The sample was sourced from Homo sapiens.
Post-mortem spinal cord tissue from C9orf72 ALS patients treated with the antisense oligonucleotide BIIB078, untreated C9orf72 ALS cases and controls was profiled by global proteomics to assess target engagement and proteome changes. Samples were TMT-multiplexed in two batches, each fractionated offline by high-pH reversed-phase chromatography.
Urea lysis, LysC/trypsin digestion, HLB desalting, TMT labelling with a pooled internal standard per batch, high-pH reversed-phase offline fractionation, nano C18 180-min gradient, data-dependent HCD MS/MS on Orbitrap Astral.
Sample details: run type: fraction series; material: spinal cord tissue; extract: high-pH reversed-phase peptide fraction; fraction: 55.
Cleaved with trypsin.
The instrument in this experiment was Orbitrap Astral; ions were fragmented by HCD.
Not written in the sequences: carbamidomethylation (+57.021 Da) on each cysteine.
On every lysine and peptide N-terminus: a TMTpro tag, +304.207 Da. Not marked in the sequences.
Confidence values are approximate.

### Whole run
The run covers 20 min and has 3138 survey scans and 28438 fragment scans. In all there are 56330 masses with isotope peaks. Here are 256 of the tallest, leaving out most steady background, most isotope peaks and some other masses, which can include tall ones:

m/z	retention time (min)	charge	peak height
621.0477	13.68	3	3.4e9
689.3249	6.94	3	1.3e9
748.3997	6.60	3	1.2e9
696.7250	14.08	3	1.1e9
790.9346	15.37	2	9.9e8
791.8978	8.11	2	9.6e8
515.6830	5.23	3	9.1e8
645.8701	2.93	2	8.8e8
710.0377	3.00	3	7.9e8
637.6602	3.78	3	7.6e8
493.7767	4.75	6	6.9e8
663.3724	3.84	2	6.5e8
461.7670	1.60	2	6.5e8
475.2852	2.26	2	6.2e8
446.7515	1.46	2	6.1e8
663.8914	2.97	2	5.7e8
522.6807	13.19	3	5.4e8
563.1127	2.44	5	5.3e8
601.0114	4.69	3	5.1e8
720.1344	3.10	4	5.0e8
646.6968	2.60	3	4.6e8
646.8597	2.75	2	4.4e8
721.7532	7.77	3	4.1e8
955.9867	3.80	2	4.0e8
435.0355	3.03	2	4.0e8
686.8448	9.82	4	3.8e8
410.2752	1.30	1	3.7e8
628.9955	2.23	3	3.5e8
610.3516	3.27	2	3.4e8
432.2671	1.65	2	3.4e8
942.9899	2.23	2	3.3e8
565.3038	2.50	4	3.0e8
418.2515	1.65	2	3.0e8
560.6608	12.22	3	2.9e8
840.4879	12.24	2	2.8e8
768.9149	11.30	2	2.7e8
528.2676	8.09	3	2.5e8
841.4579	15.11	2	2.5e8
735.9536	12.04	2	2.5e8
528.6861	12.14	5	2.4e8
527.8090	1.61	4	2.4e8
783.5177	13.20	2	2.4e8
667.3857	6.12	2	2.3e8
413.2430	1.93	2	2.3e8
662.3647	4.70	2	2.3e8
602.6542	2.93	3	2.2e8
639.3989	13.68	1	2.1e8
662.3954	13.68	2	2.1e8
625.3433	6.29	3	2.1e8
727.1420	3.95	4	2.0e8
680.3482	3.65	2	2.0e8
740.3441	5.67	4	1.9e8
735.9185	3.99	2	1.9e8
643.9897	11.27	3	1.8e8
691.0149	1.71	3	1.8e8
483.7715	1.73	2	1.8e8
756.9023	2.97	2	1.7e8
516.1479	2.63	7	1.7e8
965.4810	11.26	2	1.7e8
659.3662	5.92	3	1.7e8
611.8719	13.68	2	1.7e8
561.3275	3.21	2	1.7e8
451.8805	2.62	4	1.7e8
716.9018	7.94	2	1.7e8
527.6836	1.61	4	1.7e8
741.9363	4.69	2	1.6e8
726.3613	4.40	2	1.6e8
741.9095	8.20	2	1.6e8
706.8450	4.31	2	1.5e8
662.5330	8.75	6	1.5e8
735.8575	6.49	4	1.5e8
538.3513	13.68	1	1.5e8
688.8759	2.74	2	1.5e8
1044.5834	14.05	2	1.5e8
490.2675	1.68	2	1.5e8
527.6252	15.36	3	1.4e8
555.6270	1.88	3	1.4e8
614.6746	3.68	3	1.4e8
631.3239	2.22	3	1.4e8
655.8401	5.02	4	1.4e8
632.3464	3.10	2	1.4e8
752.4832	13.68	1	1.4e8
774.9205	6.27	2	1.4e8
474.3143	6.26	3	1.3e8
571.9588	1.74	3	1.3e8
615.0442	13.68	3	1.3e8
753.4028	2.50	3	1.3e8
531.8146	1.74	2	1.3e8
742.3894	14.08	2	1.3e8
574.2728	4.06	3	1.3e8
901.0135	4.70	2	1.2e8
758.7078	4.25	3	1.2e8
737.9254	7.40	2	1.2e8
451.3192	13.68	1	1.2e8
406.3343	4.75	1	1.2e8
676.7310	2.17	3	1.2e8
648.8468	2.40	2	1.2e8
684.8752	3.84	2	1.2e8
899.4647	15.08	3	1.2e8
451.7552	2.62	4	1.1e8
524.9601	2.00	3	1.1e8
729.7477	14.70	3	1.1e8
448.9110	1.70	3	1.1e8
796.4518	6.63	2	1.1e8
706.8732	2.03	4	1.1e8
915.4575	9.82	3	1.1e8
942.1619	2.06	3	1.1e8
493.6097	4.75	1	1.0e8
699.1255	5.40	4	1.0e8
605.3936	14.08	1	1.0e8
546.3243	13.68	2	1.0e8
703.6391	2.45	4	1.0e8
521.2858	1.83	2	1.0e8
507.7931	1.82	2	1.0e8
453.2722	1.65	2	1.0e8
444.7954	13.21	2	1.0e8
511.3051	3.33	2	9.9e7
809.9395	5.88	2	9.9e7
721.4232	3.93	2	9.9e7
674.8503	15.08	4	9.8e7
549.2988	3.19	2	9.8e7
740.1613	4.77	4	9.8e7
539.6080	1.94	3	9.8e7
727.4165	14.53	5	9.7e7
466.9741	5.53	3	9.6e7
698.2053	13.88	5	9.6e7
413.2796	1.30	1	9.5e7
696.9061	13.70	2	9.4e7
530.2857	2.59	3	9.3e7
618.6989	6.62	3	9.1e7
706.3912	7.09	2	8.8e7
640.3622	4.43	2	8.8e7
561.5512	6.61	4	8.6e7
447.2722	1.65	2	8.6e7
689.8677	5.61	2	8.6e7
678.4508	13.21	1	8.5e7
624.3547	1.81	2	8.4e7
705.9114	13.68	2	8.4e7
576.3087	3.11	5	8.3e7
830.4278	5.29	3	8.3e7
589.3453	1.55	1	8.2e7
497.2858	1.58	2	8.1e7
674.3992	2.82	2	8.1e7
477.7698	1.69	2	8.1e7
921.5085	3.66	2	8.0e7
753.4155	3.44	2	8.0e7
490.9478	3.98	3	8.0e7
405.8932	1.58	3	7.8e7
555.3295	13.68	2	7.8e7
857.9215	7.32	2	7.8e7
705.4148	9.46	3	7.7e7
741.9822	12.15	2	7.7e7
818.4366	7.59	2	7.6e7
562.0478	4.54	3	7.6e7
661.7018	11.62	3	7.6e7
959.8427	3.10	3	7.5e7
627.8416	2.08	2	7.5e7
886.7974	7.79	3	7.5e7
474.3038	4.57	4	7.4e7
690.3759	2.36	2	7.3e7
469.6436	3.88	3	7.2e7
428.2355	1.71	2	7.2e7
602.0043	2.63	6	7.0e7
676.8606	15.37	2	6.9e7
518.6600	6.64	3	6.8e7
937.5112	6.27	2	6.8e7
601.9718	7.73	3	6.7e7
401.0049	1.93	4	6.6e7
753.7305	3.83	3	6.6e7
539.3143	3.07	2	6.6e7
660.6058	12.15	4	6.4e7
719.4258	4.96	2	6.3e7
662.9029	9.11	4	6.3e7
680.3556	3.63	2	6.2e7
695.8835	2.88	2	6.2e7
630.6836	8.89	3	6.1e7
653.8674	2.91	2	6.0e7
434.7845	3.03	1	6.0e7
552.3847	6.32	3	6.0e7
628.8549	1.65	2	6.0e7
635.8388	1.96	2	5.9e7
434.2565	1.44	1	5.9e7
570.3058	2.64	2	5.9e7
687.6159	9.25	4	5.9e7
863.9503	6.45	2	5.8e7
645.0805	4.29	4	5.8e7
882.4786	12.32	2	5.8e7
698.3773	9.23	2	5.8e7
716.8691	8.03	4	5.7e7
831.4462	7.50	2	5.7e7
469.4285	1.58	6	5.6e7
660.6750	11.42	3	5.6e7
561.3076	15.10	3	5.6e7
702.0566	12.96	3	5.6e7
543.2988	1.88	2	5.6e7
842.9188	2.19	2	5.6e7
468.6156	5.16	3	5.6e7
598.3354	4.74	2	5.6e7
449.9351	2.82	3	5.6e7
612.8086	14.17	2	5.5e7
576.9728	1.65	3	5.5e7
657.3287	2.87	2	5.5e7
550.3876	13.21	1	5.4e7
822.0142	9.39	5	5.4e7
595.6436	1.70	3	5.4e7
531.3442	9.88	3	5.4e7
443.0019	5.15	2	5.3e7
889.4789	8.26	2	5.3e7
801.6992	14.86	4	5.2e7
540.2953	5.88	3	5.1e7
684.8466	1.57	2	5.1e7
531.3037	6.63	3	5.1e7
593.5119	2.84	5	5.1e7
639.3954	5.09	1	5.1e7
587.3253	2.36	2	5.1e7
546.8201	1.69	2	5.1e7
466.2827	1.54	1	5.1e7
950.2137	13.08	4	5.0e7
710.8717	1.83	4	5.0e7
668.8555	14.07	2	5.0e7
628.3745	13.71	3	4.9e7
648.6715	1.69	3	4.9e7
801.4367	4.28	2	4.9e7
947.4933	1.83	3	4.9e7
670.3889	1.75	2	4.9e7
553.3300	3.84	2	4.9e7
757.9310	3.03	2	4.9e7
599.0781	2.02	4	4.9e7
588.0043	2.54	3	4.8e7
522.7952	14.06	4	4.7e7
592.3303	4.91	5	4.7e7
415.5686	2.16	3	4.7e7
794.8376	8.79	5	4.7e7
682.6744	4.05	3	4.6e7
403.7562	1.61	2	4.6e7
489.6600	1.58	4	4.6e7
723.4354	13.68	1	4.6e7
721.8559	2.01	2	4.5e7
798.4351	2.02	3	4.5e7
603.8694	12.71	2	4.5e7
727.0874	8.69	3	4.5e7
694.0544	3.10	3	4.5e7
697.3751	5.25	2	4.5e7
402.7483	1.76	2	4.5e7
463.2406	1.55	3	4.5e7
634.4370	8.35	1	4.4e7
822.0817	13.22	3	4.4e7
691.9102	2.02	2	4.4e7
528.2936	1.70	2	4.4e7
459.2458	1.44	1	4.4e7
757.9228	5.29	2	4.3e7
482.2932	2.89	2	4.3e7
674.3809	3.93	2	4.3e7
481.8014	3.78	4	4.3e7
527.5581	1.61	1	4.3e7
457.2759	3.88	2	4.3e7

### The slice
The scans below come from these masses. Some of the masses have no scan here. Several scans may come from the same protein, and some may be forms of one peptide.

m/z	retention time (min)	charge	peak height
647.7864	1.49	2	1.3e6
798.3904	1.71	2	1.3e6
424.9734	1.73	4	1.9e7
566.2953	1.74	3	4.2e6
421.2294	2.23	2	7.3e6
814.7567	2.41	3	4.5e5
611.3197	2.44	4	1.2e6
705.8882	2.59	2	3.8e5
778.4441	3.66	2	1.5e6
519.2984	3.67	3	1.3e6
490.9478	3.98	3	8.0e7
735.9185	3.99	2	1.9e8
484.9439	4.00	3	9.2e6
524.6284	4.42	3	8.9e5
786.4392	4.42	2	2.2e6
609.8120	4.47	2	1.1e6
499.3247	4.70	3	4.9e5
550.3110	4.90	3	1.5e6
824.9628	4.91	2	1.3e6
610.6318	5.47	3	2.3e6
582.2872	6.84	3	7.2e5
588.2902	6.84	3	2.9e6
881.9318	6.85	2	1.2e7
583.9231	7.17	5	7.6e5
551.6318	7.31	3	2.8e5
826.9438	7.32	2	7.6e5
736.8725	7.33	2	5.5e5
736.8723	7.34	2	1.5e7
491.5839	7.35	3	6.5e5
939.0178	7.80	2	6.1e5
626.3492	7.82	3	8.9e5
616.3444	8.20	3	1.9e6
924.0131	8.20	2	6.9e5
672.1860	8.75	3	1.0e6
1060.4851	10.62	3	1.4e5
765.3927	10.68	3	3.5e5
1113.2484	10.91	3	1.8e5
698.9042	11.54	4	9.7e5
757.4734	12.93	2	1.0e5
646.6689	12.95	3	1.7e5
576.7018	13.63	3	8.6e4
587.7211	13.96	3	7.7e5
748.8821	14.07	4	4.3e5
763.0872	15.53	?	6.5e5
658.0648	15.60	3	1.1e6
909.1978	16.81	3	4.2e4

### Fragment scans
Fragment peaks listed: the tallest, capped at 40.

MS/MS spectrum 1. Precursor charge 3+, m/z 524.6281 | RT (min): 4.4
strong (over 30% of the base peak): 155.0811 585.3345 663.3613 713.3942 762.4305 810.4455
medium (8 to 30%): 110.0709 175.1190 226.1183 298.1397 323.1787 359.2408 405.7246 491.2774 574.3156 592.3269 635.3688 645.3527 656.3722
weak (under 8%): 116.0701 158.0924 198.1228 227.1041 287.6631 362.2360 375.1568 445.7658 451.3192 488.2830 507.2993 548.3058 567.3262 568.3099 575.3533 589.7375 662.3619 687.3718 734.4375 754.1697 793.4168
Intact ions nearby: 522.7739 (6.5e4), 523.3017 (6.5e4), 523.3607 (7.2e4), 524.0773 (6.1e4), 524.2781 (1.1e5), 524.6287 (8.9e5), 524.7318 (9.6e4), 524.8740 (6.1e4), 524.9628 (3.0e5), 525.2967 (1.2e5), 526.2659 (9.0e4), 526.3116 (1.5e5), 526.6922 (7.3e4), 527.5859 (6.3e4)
Ranked matches:
  GETAVPGAPEALR, 0.99
Marked peaks:
mz,ion
175.1190,y1 +R
359.2408,y3 +AL
488.2830,y4 +E
585.3345,y5 +P
656.3722,y6 +A
713.3942,y7 +G
810.4455,y8 +P
405.7246,y8(2+)
362.2360,b1 +G
491.2774,b2 +E
592.3269,b3 +T
663.3613,b4 +A
762.4305,b5 +V
158.0924,y1-NH3
567.3262,y5-H2O
568.3099,y5-NH3
793.4168,y8-NH3
574.3156,b3-H2O
645.3527,b4-H2O
635.3688,a4
734.4375,a5
155.0811,PG internal
226.1183,PGA internal
227.1041,PE internal
298.1397,APE internal

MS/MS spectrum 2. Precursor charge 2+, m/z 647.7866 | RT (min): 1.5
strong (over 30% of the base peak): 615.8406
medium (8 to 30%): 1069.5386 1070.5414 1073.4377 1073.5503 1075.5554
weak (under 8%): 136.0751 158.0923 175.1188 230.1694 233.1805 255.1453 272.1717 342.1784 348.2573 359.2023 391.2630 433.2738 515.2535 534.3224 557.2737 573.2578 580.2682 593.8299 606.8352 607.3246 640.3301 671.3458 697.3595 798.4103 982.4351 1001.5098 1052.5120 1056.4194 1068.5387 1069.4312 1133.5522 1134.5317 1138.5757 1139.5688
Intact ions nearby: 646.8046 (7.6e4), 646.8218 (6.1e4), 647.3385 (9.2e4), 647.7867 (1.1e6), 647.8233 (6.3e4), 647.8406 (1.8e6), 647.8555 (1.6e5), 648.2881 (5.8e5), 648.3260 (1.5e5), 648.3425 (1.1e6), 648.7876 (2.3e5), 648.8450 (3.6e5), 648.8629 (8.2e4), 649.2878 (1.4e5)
Ranked matches:
  NM(+15.99)ACYCR, 0.60
Marked peaks:
mz,ion
175.1188,y1 +R
158.0923,y1-NH3
391.2630,a1
136.0751,imm(Y)

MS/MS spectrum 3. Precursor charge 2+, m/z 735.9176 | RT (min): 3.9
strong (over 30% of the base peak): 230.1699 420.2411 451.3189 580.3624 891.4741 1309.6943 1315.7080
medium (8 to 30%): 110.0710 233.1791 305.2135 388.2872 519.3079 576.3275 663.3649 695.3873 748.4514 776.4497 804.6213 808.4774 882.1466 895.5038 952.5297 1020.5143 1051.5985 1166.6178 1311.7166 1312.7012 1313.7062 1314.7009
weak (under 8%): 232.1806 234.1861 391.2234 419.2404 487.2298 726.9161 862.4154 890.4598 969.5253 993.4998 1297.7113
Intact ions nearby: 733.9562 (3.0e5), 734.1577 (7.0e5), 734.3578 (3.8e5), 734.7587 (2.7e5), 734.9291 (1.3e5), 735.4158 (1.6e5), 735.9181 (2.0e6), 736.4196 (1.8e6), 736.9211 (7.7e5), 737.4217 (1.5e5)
Ranked matches:
  DVGSLDEK, 0.99
Marked peaks:
mz,ion
451.3189,y1 +K
580.3624,y2 +E
695.3873,y3 +D
808.4774,y4 +L
895.5038,y5 +S
952.5297,y6 +G
1051.5985,y7 +V
420.2411,b1 +D
519.3079,b2 +V
576.3275,b3 +G
663.3649,b4 +S
776.4497,b5 +L
891.4741,b6 +D
1020.5143,b7 +E
748.4514,a5
726.9161,prec-H2O(2+)
305.2135,tag ion

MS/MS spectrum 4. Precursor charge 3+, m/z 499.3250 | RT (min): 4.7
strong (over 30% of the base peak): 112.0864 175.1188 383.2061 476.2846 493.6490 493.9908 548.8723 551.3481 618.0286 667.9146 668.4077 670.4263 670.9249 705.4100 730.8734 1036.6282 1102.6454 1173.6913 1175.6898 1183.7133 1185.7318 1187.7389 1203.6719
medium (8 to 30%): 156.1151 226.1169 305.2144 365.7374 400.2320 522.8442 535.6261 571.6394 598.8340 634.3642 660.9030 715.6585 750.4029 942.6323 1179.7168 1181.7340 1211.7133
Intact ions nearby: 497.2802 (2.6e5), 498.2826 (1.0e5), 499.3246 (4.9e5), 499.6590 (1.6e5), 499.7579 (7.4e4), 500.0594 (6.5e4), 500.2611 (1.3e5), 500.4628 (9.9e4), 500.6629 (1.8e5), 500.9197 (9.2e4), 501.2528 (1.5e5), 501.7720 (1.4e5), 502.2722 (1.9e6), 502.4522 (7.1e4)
Ranked matches:
  FVLKPQR, 0.95
Marked peaks:
mz,ion
175.1188,y1 +R
400.2320,y3 +PQ
522.8442,y6(2+) +VLK
551.3481,b2 +FV
548.8723,b4(2+) +LK
383.2061,y3-NH3
493.6490,prec-NH3(3+)
112.0864,imm(R-NH3)
305.2144,tag ion

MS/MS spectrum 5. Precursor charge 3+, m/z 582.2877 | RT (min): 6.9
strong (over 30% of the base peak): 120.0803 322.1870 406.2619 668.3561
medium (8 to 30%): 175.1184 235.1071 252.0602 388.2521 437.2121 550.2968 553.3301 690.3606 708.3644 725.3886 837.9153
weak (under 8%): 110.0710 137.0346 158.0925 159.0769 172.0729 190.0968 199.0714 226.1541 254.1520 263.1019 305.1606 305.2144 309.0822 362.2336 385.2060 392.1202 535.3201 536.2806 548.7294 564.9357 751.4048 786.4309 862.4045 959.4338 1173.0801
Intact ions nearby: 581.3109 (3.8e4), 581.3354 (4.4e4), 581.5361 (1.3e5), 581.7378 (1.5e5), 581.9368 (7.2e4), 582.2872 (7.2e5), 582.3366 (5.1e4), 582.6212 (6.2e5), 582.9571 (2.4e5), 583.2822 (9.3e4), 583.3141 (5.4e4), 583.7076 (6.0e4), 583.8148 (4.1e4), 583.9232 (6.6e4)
Ranked matches: no peptide assigned

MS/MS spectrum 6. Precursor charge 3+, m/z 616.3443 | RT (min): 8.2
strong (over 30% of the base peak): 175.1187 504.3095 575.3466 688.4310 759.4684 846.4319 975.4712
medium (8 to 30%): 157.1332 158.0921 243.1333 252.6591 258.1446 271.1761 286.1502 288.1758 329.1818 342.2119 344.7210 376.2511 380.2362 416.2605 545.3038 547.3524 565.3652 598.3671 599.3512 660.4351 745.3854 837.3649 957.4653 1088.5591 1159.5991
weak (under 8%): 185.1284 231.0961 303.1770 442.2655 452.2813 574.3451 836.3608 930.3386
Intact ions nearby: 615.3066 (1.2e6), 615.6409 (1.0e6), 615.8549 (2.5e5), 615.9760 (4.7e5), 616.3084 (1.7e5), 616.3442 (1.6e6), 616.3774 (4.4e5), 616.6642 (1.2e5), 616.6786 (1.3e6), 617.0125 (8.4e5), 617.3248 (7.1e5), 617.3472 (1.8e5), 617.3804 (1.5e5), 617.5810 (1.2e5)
Ranked matches:
  AQALAIETEAELQR, 0.99
Marked peaks:
mz,ion
175.1187,y1 +R
303.1770,y2 +Q
416.2605,y3 +L
545.3038,y4 +E
745.3854,y6 +EA
846.4319,y7 +T
975.4712,y8 +E
1088.5591,y9 +I
1159.5991,y10 +A
376.2511,b1 +A
504.3095,b2 +Q
575.3466,b3 +A
688.4310,b4 +L
759.4684,b5 +A
158.0921,y1-NH3
286.1502,y2-NH3
957.4653,y8-H2O
547.3524,a3
660.4351,a4
157.1332,AL-CO internal
185.1284,AL internal
231.0961,ET internal
243.1333,IE internal

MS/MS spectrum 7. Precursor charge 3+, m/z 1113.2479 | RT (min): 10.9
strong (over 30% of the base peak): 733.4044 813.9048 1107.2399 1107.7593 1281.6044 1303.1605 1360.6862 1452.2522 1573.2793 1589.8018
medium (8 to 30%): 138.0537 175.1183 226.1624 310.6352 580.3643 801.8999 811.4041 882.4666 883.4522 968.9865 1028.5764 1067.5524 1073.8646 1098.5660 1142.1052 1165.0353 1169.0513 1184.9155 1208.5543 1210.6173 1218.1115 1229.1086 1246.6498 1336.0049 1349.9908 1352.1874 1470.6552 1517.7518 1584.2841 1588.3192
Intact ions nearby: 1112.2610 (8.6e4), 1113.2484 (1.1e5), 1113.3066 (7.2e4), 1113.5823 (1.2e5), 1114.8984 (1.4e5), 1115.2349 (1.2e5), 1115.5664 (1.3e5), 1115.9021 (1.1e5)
Ranked matches:
  EALDLGITGPEGIEISRPEELEAEATHR selected as M+1, 0.60
Marked peaks:
mz,ion
175.1183,y1 +R
1281.6044,y11
968.9865,y17(2+)
1452.2522,y27(2+)
733.4044,b4
1028.5764,b17(2+)
1573.2793,b27-NH3(2+)
1107.2399,prec-NH3(3+)

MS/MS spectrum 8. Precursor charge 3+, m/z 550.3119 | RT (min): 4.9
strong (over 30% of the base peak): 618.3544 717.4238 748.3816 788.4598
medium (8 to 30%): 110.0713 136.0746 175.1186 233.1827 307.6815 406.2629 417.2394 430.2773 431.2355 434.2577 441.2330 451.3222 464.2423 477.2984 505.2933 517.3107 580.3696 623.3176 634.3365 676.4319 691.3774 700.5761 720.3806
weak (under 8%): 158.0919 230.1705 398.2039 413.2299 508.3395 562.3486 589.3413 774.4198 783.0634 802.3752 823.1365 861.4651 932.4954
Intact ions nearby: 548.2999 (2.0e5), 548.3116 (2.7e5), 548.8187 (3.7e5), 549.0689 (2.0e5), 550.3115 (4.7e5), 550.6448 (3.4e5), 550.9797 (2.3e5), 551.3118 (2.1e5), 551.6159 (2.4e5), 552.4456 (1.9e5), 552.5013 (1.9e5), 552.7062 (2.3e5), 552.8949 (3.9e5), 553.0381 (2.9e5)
Ranked matches:
  EAENIAVTSGVVR, 0.99
Marked peaks:
mz,ion
175.1186,y1 +R
430.2773,y4 +GVV
517.3107,y5 +S
618.3544,y6 +T
717.4238,y7 +V
788.4598,y8 +A
434.2577,b1 +E
505.2933,b2 +A
634.3365,b3 +E
748.3816,b4 +N
861.4651,b5 +I
932.4954,b6 +A
158.0919,y1-NH3
406.2629,a1
477.2984,a2
720.3806,a4

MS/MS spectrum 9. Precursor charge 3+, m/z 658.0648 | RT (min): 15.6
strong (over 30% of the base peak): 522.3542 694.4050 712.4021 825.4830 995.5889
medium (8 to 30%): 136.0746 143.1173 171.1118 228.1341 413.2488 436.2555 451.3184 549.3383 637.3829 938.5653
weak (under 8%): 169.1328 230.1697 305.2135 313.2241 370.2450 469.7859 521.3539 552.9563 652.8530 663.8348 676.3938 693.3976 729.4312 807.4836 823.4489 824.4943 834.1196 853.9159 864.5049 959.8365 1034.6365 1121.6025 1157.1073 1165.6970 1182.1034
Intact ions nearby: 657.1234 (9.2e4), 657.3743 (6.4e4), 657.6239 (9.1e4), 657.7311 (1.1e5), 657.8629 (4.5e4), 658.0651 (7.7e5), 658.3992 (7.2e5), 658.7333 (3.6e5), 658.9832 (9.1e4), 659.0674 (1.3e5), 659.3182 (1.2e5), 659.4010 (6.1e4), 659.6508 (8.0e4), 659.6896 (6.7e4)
Ranked matches:
  MLYLIGLGLGDAK, 0.99
Marked peaks:
mz,ion
451.3184,y1 +K
522.3542,y2 +A
637.3829,y3 +D
694.4050,y4 +G
807.4836,y5 +L
864.5049,y6 +G
436.2555,b1 +M
549.3383,b2 +L
712.4021,b3 +Y
825.4830,b4 +L
938.5653,b5 +I
995.5889,b6 +G
1165.6970,b8 +LG
676.3938,y4-H2O
143.1173,IG-CO internal
171.1118,IG internal
228.1341,GLG internal
136.0746,imm(Y)
305.2135,tag ion

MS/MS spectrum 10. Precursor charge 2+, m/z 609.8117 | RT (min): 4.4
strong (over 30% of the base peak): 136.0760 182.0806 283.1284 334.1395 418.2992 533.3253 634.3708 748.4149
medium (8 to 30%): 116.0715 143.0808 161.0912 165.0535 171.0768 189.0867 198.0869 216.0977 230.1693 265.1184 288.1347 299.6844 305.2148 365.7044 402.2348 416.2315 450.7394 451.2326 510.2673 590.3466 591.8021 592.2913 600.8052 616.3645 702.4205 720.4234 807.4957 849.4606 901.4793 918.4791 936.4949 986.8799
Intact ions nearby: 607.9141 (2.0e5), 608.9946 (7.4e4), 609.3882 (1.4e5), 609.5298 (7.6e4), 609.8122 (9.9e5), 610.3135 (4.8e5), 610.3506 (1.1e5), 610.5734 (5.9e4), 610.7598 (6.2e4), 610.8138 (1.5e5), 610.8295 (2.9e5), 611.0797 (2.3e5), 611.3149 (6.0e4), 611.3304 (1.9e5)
Ranked matches:
  LDTNTSTY, 0.99
Marked peaks:
mz,ion
182.0806,y1 +Y
283.1284,y2 +T
418.2992,b1 +L
533.3253,b2 +D
634.3708,b3 +T
748.4149,b4 +N
849.4606,b5 +T
936.4949,b6 +S
265.1184,y2-H2O
616.3645,b3-H2O
918.4791,b6-H2O
720.4234,a4
600.8052,prec-H2O(2+)
161.0912,TS-CO internal
171.0768,TS-H2O internal
189.0867,TS internal
198.0869,TN-H2O internal
216.0977,TN internal
136.0760,imm(Y)
305.2148,tag ion

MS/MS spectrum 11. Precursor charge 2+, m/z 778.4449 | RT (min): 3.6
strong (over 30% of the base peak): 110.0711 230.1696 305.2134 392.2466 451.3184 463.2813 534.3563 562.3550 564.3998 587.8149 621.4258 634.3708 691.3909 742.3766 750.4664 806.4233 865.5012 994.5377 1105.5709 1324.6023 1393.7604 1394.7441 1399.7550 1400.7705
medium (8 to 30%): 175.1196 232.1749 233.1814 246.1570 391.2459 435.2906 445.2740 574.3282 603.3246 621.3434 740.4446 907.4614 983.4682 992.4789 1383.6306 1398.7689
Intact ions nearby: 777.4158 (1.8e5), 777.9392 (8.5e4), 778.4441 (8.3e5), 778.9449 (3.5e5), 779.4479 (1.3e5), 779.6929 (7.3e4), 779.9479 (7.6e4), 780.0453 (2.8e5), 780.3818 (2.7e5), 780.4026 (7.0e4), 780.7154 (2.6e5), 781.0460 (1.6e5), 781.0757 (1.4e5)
Ranked matches:
  SAVEDEGLK, 0.99
Marked peaks:
mz,ion
451.3184,y1 +K
564.3998,y2 +L
621.4258,y3 +G
750.4664,y4 +E
865.5012,y5 +D
994.5377,y6 +E
392.2466,b1 +S
463.2813,b2 +A
562.3550,b3 +V
691.3909,b4 +E
806.4233,b5 +D
992.4789,b7 +EG
1105.5709,b8 +L
445.2740,b2-H2O
435.2906,a2
534.3563,a3
305.2134,tag ion

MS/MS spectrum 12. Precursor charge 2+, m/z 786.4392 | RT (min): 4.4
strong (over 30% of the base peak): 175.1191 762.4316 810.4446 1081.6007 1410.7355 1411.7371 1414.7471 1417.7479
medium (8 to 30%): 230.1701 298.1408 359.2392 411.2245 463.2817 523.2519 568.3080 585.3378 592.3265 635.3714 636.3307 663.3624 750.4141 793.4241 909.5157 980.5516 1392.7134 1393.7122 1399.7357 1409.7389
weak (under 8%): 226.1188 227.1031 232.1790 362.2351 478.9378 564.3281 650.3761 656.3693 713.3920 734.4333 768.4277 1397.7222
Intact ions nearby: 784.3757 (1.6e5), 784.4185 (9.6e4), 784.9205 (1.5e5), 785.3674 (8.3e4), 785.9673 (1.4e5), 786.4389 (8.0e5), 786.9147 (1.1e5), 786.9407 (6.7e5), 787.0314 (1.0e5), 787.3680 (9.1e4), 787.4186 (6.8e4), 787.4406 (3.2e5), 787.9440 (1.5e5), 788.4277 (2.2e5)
Same neutral mass as scan 1, in a different charge state and at about the same time. Recurring here: that scan's b4, b5, y1, y3, y5, y6, y7 and y8.
Ranked matches:
  GETAVPGAPEALR, 0.99
Marked peaks:
mz,ion
175.1191,y1 +R
359.2392,y3 +AL
585.3378,y5 +PE
656.3693,y6 +A
713.3920,y7 +G
810.4446,y8 +P
909.5157,y9 +V
980.5516,y10 +A
1081.6007,y11 +T
362.2351,b1 +G
592.3265,b3 +ET
663.3624,b4 +A
762.4316,b5 +V
568.3080,y5-NH3
793.4241,y8-NH3
463.2817,a2
564.3281,a3
635.3714,a4
734.4333,a5
226.1188,PGA internal
227.1031,PE internal
298.1408,APE internal
411.2245,PEAL internal
523.2519,PGAPEA internal

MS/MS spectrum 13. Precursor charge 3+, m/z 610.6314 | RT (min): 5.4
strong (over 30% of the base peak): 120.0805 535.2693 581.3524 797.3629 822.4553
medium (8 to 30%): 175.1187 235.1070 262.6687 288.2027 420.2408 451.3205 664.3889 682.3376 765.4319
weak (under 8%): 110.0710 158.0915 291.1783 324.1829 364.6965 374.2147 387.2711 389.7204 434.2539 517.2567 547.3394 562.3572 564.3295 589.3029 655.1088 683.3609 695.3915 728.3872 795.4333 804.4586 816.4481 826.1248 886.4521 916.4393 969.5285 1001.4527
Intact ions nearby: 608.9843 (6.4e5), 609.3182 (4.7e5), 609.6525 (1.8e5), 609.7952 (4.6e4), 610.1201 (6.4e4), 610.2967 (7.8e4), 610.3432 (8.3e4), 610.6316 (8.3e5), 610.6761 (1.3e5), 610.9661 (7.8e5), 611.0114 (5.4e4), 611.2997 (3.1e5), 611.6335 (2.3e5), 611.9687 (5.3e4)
Ranked matches:
  DDFDFGTM(+15.99)GHVIR, 0.99
Marked peaks:
mz,ion
175.1187,y1 +R
288.2027,y2 +I
387.2711,y3 +V
262.6687,y4(2+) +H
581.3524,y5 +G
291.1783,y5(2+)
728.3872,y6 +M(+15.99)
364.6965,y6(2+)
886.4521,y8 +GT
420.2408,b1 +D
535.2693,b2 +D
682.3376,b3 +F
797.3629,b4 +D
1001.4527,b6 +FG
158.0915,y1-NH3
564.3295,y5-NH3
664.3889,y6-CH4SO
765.4319,y7-CH4SO
822.4553,y8-CH4SO
969.5285,y9-CH4SO
589.3029,prec-CH4SO(3+)
110.0710,imm(H)
120.0805,imm(F)

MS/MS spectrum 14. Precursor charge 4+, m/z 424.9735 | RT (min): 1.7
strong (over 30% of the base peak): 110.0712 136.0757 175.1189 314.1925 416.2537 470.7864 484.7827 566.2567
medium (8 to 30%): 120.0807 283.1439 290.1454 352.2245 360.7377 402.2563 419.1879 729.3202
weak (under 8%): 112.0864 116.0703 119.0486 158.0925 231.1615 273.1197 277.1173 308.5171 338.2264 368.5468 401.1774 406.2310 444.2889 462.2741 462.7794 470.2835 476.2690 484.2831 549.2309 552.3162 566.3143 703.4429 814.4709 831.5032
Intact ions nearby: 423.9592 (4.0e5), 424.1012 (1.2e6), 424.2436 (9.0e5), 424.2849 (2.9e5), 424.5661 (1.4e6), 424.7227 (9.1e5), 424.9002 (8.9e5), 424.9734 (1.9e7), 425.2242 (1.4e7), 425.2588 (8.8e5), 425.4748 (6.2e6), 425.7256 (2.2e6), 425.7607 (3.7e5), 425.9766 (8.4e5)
Ranked matches:
  RIEQHYFEDR, 0.99
Marked peaks:
mz,ion
175.1189,y1 +R
290.1454,y2 +D
419.1879,y3 +E
566.2567,y4 +F
729.3202,y5 +Y
231.1615,b1(2+) +R
703.4429,b3 +IE
352.2245,b3(2+)
831.5032,b4 +Q
416.2537,b4(2+)
484.7827,b5(2+) +H
566.3143,b6(2+) +Y
158.0925,y1-NH3
273.1197,y2-NH3
401.1774,y3-H2O
549.2309,y4-NH3
814.4709,b4-NH3
476.2690,b5-NH3(2+)
277.1173,FE internal
110.0712,imm(H)
112.0864,imm(R-NH3)
120.0807,imm(F)
136.0757,imm(Y)

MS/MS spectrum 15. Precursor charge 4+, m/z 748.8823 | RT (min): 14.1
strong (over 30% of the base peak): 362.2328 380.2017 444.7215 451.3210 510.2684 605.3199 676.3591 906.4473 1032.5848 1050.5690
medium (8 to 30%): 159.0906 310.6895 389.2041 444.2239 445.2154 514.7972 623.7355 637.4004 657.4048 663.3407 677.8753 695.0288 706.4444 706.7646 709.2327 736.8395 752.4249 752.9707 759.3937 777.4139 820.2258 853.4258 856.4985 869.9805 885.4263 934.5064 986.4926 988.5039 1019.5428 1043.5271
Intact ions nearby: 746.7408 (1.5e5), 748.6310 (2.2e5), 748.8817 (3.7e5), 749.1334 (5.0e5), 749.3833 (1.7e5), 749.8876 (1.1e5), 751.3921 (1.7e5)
Ranked matches:
  GQDATELESSDAFLLAADTDWK selected as M+1, 0.90
Marked peaks:
mz,ion
451.3210,y1 +K
637.4004,y2 +W
752.4249,y3 +D
1043.5271,y16(2+)
362.2328,b1 +G
605.3199,b3 +QD
676.3591,b4 +A
777.4139,b5 +T
906.4473,b6 +E
1019.5428,b7 +L
310.6895,y2-NH3(2+)
759.3937,b5-H2O
159.0906,imm(W)

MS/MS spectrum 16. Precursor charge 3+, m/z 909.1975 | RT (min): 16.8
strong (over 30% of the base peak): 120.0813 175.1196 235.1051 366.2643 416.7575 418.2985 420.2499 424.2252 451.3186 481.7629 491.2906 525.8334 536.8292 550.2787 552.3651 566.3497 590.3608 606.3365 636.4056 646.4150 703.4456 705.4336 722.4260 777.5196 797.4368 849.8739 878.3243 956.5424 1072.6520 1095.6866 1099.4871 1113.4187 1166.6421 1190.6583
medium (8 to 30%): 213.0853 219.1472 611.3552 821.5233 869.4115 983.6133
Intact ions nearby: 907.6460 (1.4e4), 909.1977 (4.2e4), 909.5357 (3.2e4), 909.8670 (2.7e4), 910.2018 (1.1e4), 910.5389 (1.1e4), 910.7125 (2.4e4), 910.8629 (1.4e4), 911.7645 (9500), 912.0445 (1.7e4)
Ranked matches:
  WVLQQLIQETSLPSFVTK, 0.90
Marked peaks:
mz,ion
451.3186,y1 +K
552.3651,y2 +T
1095.6866,y7
491.2906,b1 +W
590.3608,b2 +V
703.4456,b3 +L
1072.6520,b6 +QQL
120.0813,imm(F)

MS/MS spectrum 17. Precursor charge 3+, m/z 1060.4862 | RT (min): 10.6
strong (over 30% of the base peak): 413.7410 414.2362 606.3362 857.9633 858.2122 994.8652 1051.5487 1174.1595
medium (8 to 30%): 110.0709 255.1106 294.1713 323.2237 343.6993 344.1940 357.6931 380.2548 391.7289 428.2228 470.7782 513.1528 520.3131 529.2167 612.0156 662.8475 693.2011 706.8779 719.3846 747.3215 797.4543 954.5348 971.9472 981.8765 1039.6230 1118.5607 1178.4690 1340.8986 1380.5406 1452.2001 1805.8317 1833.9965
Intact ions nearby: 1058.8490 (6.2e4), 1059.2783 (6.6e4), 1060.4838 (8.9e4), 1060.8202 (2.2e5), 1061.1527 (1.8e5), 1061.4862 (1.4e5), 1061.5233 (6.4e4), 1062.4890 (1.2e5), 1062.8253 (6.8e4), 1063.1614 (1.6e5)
Ranked matches:
  SHNALLVGDMAYYDFNGEMEQEADR, 0.75
Marked peaks:
mz,ion
747.3215,y6
1178.4690,y10
357.6931,b4(2+)
414.2362,b5(2+) +L
470.7782,b6(2+) +L
1039.6230,b7 +V
520.3131,b7(2+)
606.3362,b9(2+) +GD
662.8475,b10-H2O(2+)
110.0709,imm(H)

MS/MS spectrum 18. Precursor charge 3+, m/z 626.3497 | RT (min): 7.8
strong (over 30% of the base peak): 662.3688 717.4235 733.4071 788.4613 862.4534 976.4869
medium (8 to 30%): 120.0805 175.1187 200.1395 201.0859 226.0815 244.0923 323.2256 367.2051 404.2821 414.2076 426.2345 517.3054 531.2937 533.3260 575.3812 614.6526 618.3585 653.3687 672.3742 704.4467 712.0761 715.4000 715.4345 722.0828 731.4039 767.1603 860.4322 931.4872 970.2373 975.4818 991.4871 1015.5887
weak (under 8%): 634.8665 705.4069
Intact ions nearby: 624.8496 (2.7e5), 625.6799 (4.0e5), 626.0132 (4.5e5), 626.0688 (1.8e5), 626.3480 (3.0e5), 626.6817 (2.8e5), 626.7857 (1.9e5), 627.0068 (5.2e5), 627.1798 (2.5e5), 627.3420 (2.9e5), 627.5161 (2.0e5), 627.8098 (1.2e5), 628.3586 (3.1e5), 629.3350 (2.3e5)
Against scan 8, this peptide measures about 228.11 Da heavier. Shared peaks include that scan's y1, y5, y6, y7 and y8. Moved by the same mass: scan 8's b1 to 662.3688 (b3 here), b2 to 733.4071 (b4 here), b3 to 862.4534 (b5 here), b4 to 976.4869 (b6 here).
Ranked matches:
  VEEAENIAVTSGVVR, 0.99
Marked peaks:
mz,ion
175.1187,y1 +R
517.3054,y5
618.3585,y6 +T
717.4235,y7 +V
788.4613,y8 +A
1015.5887,y10 +NI
404.2821,b1 +V
533.3260,b2 +E
662.3688,b3 +E
733.4071,b4 +A
862.4534,b5 +E
976.4869,b6 +N
715.4000,b4-H2O
705.4069,a4
201.0859,EA internal
226.0815,EN-H2O internal
244.0923,EN internal

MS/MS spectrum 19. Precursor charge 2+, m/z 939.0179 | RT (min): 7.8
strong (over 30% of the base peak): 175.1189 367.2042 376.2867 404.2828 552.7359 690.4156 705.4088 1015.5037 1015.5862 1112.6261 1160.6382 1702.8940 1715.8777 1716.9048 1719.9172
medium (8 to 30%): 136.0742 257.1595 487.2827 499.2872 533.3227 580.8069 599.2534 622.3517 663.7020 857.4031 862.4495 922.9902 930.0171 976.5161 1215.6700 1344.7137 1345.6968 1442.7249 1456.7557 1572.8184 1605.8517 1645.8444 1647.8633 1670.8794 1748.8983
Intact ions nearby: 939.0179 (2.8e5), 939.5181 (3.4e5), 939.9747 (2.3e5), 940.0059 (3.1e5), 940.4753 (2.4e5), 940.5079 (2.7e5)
The same neutral mass as scan 18, in a different charge state and at about the same time. The peaks in common include that scan's b1, b2, b5, y1 and y10.
Ranked matches:
  VEEAENIAVTSGVVR, 0.80
Marked peaks:
mz,ion
175.1189,y1 +R
1015.5862,y10
1215.6700,y12 +AE
1344.7137,y13 +E
404.2828,b1 +V
533.3227,b2 +E
862.4495,b5 +EAE
257.1595,y2-NH3
499.2872,y10-H2O(2+)
376.2867,a1
930.0171,prec-H2O(2+)

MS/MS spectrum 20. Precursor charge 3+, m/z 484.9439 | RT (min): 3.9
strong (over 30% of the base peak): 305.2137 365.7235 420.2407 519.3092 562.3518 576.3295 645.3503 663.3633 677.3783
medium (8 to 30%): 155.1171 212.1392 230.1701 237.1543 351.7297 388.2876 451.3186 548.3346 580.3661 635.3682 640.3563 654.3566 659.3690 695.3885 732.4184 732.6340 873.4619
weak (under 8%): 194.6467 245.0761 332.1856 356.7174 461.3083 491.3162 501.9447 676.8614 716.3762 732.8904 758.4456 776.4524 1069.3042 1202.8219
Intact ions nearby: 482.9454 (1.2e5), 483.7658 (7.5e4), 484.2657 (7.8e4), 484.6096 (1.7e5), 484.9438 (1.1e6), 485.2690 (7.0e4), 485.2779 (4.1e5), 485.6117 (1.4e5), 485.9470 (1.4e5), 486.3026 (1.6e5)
Against scan 3, the neutral mass is about 18.01 Da lighter. Shared peaks include scan 3's b1, b2, b3, b4, b5, y1 and y2. Shifted by that mass: that scan's b6 to 873.4619, y3 to 677.3783.
Ranked matches:
  DVGSLD(-18.01)EK, 0.85
Marked peaks:
mz,ion
451.3186,y1 +K
580.3661,y2 +E
677.3783,y3 +D(-18.01)
420.2407,b1 +D
519.3092,b2 +V
576.3295,b3 +G
663.3633,b4 +S
776.4524,b5 +L
873.4619,b6 +D(-18.01)
562.3518,y2-H2O
659.3690,y3-H2O
645.3503,b4-H2O
491.3162,a2
548.3346,a3
635.3682,a4
305.2137,tag ion

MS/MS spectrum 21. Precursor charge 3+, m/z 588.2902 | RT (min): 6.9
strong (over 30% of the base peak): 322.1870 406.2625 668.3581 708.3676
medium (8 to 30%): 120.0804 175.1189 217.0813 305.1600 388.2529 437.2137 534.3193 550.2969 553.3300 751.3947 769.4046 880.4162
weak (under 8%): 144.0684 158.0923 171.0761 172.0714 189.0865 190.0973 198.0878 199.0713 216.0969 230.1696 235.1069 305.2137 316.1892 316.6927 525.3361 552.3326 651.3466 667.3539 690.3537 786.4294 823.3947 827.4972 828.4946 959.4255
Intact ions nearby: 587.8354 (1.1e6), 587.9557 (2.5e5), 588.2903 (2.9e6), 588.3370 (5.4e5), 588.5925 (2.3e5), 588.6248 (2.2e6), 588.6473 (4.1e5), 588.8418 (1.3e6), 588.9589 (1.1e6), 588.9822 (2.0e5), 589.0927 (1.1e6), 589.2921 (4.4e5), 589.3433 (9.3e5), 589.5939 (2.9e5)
Ranked matches:
  TFDTNGDGTIDFR, 0.99
Marked peaks:
mz,ion
175.1189,y1 +R
322.1870,y2 +F
437.2137,y3 +D
550.2969,y4 +I
651.3466,y5 +T
708.3676,y6 +G
823.3947,y7 +D
880.4162,y8 +G
406.2625,b1 +T
553.3300,b2 +F
668.3581,b3 +D
769.4046,b4 +T
158.0923,y1-NH3
305.1600,y2-NH3
690.3537,y6-H2O
751.3947,b4-H2O
525.3361,a2
172.0714,NG internal
189.0865,DT-CO internal
198.0878,TN-H2O internal
199.0713,DT-H2O internal
216.0969,TN internal
217.0813,DT internal
120.0804,imm(F)
305.2137,tag ion

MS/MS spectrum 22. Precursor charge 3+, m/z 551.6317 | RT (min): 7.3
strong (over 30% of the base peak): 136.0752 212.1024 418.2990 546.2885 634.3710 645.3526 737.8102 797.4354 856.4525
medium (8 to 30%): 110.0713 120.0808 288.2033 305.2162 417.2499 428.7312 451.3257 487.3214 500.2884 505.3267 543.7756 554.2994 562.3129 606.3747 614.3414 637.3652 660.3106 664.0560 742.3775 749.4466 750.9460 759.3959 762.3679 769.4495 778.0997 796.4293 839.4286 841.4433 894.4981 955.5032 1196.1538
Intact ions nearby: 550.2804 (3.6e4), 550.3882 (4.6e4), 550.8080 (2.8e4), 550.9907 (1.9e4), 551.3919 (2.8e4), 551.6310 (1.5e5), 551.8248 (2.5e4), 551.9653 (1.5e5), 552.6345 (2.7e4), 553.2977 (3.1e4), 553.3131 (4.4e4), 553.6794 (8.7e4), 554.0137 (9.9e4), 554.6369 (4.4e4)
Ranked matches:
  LSEYPNVEELR, 0.99
Marked peaks:
mz,ion
288.2033,y2 +LR
417.2499,y3 +E
546.2885,y4 +E
645.3526,y5 +V
759.3959,y6 +N
856.4525,y7 +P
428.7312,y7(2+)
418.2990,b1 +L
505.3267,b2 +S
634.3710,b3 +E
797.4354,b4 +Y
894.4981,b5 +P
742.3775,y6-NH3
839.4286,y7-NH3
487.3214,b2-H2O
606.3747,a3
212.1024,PN internal
136.0752,imm(Y)
305.2162,tag ion

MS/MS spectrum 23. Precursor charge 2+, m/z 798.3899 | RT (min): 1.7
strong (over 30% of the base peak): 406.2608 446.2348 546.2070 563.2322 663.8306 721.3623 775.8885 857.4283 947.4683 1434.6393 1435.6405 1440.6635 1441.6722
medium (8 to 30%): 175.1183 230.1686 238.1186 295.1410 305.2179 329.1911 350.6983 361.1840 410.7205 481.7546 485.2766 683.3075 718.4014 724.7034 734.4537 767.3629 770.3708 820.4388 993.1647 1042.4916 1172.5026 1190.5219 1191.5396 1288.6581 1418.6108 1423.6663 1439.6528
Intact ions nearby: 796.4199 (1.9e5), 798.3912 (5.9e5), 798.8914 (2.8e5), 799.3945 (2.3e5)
Ranked matches:
  TPSQLSDNNCR, 0.90
Marked peaks:
mz,ion
175.1183,y1 +R
563.2322,y4 +NNC
1190.5219,y10
406.2608,b1 +T
718.4014,b4 +PSQ
546.2070,y4-NH3
1172.5026,y10-H2O

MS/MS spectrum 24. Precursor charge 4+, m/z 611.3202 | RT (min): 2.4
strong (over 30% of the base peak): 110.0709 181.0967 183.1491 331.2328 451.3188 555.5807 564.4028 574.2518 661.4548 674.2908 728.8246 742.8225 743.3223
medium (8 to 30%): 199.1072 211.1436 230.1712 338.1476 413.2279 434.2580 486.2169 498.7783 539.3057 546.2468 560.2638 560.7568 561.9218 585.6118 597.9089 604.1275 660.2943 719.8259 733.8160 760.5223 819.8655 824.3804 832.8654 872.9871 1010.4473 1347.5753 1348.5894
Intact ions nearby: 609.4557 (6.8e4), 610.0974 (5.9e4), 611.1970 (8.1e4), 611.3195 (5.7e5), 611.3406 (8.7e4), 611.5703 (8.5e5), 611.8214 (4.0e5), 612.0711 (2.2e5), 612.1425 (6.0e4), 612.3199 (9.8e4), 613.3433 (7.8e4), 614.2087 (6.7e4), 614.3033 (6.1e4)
Ranked matches:
  ECTEGEHAEHPTVPLK, 0.99
Marked peaks:
mz,ion
451.3188,y1 +K
564.4028,y2 +L
661.4548,y3 +P
331.2328,y3(2+)
760.5223,y4 +V
434.2580,b1 +E
824.3804,b4 +CTE
1010.4473,b6 +GE
574.2518,b7(2+) +H
1347.5753,b9 +AE
674.2908,b9(2+)
742.8225,b10(2+) +H
733.8160,b10-H2O(2+)
832.8654,b12-H2O(2+)
181.0967,PT-H2O internal
183.1491,PL-CO internal
199.1072,PT internal
211.1436,PL internal
338.1476,EHA internal
110.0709,imm(H)
1348.5894,b9 isotope

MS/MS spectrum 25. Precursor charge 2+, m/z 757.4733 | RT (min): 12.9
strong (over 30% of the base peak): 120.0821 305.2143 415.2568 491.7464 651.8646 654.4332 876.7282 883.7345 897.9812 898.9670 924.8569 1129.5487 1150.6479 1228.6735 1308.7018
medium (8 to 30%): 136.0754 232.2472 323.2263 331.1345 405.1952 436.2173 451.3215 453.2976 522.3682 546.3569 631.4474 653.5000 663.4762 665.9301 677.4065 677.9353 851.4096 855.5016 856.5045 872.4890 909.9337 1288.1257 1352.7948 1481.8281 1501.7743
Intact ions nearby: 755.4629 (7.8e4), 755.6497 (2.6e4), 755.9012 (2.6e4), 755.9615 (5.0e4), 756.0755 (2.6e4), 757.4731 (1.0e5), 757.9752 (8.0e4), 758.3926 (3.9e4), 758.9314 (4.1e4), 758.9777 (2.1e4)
Ranked matches:
  LQLWAFK, 0.90
Marked peaks:
mz,ion
451.3215,y1 +K
855.5016,y4 +WAF
546.3569,b2 +LQ
631.4474,a3
120.0821,imm(F)
305.2143,tag ion

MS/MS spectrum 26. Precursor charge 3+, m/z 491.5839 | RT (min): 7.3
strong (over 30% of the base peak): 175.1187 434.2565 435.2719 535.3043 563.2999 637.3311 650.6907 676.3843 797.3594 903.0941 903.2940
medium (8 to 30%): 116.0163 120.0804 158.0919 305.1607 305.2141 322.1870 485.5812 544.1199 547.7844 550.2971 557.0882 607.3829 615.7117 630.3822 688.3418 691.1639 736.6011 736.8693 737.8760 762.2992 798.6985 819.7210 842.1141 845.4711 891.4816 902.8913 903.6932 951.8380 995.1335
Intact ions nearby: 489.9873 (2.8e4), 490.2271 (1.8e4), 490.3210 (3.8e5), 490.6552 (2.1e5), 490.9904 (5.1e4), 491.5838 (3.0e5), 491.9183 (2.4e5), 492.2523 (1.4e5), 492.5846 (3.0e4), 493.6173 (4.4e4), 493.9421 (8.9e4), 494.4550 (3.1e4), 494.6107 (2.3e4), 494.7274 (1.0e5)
Ranked matches:
  EELCSDLFR, 0.99
Marked peaks:
mz,ion
175.1187,y1 +R
322.1870,y2 +F
435.2719,y3 +L
550.2971,y4 +D
637.3311,y5 +S
797.3594,y6 +C
434.2565,b1 +E
563.2999,b2 +E
676.3843,b3 +L
158.0919,y1-NH3
305.1607,y2-NH3
535.3043,a2
485.5812,prec-H2O(3+)
736.8693,prec(2+)
120.0804,imm(F)
305.2141,tag ion

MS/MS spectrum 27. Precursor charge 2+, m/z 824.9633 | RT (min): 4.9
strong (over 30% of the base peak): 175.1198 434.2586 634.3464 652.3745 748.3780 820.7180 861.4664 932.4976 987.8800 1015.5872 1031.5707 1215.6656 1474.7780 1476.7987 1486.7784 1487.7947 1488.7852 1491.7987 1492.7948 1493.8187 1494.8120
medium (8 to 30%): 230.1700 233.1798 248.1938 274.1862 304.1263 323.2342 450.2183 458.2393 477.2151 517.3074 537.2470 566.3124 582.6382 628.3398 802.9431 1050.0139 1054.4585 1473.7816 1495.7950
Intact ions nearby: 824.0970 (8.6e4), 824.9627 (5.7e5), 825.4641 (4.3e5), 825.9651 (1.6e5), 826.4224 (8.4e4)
Same neutral mass as scan 8, at another charge and at about the same time. The peaks in common include that scan's b1, b3, b4, b5, b6, y1 and y5.
Ranked matches:
  EAENIAVTSGVVR, 0.99
Marked peaks:
mz,ion
175.1198,y1 +R
274.1862,y2 +V
517.3074,y5 +SGV
1015.5872,y10
1215.6656,y12 +AE
434.2586,b1 +E
634.3464,b3 +AE
748.3780,b4 +N
861.4664,b5 +I
932.4976,b6 +A
1031.5707,b7 +V

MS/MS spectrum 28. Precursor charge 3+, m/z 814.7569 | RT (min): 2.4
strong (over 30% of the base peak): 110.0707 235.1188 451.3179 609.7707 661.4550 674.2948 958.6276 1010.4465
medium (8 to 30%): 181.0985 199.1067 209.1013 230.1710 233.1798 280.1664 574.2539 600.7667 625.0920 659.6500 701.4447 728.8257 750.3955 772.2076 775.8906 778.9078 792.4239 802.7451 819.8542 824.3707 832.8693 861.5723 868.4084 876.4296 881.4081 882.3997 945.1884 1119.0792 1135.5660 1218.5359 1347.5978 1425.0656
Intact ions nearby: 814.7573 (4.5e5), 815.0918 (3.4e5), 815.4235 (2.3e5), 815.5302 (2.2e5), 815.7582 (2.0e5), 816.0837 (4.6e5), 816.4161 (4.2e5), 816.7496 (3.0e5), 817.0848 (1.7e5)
Same neutral mass as scan 24, in a different charge state and at about the same time. The peaks in common include that scan's b4, b6, b7(2+), b9, b9(2+), y1 and y3.
Ranked matches:
  ECTEGEHAEHPTVPLK, 0.99
Marked peaks:
mz,ion
451.3179,y1 +K
661.4550,y3 +PL
861.5723,y5 +TV
958.6276,y6 +P
824.3707,b4
881.4081,b5 +G
1010.4465,b6 +E
574.2539,b7(2+) +H
1218.5359,b8 +A
609.7707,b8(2+)
1347.5978,b9 +E
674.2948,b9(2+)
600.7667,b8-H2O(2+)
832.8693,b12-H2O(2+)
882.3997,b13-H2O(2+)
181.0985,PT-H2O internal
199.1067,PT internal
209.1013,HA internal
235.1188,HP internal
110.0707,imm(H)

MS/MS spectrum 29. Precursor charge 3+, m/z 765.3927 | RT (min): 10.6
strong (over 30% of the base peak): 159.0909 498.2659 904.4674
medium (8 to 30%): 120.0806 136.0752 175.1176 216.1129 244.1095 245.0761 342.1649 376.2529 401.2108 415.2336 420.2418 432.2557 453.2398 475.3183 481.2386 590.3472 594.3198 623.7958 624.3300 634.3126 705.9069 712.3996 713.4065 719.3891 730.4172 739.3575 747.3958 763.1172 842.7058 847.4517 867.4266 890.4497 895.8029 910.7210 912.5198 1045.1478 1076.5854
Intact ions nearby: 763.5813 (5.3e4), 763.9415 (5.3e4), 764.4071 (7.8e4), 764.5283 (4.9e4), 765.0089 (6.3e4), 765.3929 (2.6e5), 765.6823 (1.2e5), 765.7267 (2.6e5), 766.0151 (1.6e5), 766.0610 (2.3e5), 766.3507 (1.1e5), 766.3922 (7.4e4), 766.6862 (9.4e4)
Ranked matches:
  AVDEQGWEYSITIPPER, 0.99
Marked peaks:
mz,ion
175.1176,y1 +R
401.2108,y3 +PE
498.2659,y4 +P
712.3996,y6 +TI
912.5198,y8 +SI
376.2529,b1 +A
475.3183,b2 +V
590.3472,b3 +D
719.3891,b4 +E
847.4517,b5 +Q
904.4674,b6 +G
481.2386,y4-NH3
594.3198,y5-NH3
216.1129,GW-CO internal
244.1095,GW internal
245.0761,DE internal
136.0752,imm(Y)
159.0909,imm(W)

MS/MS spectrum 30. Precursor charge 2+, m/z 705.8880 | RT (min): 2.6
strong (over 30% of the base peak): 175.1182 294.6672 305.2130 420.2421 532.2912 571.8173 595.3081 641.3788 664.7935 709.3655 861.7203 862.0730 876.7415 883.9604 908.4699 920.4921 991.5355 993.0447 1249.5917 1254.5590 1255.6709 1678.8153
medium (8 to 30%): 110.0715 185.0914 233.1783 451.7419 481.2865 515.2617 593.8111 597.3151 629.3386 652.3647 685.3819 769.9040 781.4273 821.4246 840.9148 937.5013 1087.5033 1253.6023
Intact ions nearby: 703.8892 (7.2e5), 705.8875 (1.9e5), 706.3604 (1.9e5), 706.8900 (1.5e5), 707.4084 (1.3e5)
Ranked matches:
  DAPPPPPPYR, 0.99
Marked peaks:
mz,ion
175.1182,y1 +R
532.2912,y4 +PPY
629.3386,y5 +P
920.4921,y8 +PPP
991.5355,y9 +A
420.2421,b1 +D
685.3819,b4 +APP
515.2617,y4-NH3
709.3655,y6-NH3
305.2130,tag ion

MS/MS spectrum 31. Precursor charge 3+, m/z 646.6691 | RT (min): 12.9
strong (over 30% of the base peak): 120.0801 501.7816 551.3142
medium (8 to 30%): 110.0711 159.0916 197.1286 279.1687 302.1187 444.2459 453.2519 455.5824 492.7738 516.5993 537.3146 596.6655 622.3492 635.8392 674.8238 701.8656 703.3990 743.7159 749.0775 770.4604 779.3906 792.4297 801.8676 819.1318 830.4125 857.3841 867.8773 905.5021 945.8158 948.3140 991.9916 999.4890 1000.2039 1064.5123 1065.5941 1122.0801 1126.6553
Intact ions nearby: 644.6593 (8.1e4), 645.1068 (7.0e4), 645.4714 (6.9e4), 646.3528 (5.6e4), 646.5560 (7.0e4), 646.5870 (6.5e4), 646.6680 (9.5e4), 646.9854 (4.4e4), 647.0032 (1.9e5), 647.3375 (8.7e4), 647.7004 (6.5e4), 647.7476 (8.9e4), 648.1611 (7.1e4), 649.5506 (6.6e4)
Ranked matches:
  RTDDIPVWDQEFL, 0.99
Marked peaks:
mz,ion
279.1687,y2 +FL
792.4297,b4
905.5021,b5 +I
453.2519,b5(2+)
501.7816,b6(2+) +P
551.3142,b7(2+) +V
701.8656,b9(2+) +WD
830.4125,b11(2+) +QE
444.2459,b5-H2O(2+)
492.7738,b6-H2O(2+)
635.8392,b8-NH3(2+)
197.1286,PV internal
120.0801,imm(F)
159.0916,imm(W)

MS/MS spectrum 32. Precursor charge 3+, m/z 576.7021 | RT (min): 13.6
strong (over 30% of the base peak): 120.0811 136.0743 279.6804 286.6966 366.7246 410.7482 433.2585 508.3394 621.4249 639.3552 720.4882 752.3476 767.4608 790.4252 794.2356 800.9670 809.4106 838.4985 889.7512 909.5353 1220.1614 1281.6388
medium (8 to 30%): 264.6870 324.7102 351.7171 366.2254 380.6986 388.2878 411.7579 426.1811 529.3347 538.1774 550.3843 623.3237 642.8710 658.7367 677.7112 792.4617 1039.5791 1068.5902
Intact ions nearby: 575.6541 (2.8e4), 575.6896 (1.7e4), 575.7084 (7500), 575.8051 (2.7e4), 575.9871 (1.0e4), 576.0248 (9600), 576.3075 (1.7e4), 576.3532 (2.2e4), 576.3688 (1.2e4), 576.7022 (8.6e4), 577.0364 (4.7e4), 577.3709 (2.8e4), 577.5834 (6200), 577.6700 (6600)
Ranked matches:
  IFTTAAVVLGK, 0.99
Marked peaks:
mz,ion
508.3394,y2 +GK
621.4249,y3 +L
720.4882,y4 +V
767.4608,b4
838.4985,b5 +A
909.5353,b6 +A
120.0811,imm(F)

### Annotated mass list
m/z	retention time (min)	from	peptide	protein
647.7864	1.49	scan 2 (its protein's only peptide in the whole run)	NM(+15.99)ACYCR (uncertain)	DEFA1, if the peptide is right (rests on one peptide)
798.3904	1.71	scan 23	TPSQLSDNNCR	VPS26B
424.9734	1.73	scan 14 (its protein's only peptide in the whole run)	RIEQHYFEDR	MTX2 (rests on one peptide)
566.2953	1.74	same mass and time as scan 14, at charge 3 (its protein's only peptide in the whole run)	RIEQHYFEDR	MTX2 (rests on one peptide)
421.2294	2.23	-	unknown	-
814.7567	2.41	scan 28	ECTEGEHAEHPTVPLK	TRIM2
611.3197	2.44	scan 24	ECTEGEHAEHPTVPLK	TRIM2
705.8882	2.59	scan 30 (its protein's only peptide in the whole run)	DAPPPPPPYR	WIPF2 (rests on one peptide)
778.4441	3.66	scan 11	SAVEDEGLK	HSPA1A
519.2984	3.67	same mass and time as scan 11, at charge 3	SAVEDEGLK	HSPA1A
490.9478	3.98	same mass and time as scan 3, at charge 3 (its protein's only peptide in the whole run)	DVGSLDEK	S100A13 (rests on one peptide)
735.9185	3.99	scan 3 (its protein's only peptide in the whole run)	DVGSLDEK	S100A13 (rests on one peptide)
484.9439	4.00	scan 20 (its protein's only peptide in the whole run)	DVGSLD(-18.01)EK	S100A13 (rests on one peptide)
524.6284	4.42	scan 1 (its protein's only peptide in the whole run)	GETAVPGAPEALR	PGP (rests on one peptide)
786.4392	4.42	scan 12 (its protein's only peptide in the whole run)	GETAVPGAPEALR	PGP (rests on one peptide)
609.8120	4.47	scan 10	LDTNTSTY	DPYSL5
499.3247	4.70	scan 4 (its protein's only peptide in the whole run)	FVLKPQR	GSS (rests on one peptide)
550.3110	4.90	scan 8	EAENIAVTSGVVR	SNCG
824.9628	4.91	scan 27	EAENIAVTSGVVR	SNCG
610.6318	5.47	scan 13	DDFDFGTM(+15.99)GHVIR	NNT
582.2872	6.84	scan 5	unknown	-
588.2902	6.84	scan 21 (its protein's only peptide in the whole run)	TFDTNGDGTIDFR	HPCAL1 (rests on one peptide)
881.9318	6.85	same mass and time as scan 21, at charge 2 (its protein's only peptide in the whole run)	TFDTNGDGTIDFR	HPCAL1 (rests on one peptide)
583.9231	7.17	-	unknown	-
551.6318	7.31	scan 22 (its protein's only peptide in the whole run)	LSEYPNVEELR	ARHGEF12 (rests on one peptide)
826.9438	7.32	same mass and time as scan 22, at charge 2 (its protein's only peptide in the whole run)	LSEYPNVEELR	ARHGEF12 (rests on one peptide)
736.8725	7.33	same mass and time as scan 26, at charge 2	EELCSDLFR	HSPA1A (or a close relative)
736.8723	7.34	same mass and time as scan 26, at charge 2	EELCSDLFR	HSPA1A (or a close relative)
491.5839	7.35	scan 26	EELCSDLFR	HSPA1A (or a close relative)
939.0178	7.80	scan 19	VEEAENIAVTSGVVR (uncertain)	SNCG, if the peptide is right
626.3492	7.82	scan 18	VEEAENIAVTSGVVR	SNCG
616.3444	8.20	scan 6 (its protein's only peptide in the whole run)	AQALAIETEAELQR	MVP (rests on one peptide)
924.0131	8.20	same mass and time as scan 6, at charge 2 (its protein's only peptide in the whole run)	AQALAIETEAELQR	MVP (rests on one peptide)
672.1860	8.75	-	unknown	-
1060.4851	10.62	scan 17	SHNALLVGDMAYYDFNGEMEQEADR (uncertain)	ADD2, if the peptide is right
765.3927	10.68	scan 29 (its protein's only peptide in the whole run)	AVDEQGWEYSITIPPER	DYSF (rests on one peptide)
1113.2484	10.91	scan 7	EALDLGITGPEGIEISRPEELEAEATHR selected as M+1 (uncertain)	DPYSL5, if the peptide is right
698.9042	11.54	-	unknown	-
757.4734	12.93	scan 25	LQLWAFK	FHOD1
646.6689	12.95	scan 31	RTDDIPVWDQEFL	SKP1
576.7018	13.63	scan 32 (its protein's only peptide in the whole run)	IFTTAAVVLGK	RASGRF2 (rests on one peptide)
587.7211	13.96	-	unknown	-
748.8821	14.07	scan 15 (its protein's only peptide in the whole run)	GQDATELESSDAFLLAADTDWK selected as M+1	NDRG4 (or a close relative) (rests on one peptide)
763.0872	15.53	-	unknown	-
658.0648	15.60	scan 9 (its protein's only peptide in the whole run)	MLYLIGLGLGDAK	DPH5 (rests on one peptide)
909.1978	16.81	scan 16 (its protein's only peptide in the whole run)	WVLQQLIQETSLPSFVTK	PTAR1 (rests on one peptide)

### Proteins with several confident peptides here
- Scans 8, 18 and 27: 2 peptides of Gamma-synuclein (SNCG, O76070). These scans cover residues 82-96 of its 127 residues. Scan 19 may belong here too.
- Scans 11 and 26: 2 peptides of Heat shock 70 kDa protein 1A (HSPA1A, P0DMV8). These scans cover residues 303-311 and 551-559 of its 641 residues. 1 of the peptides could also come from a close relative.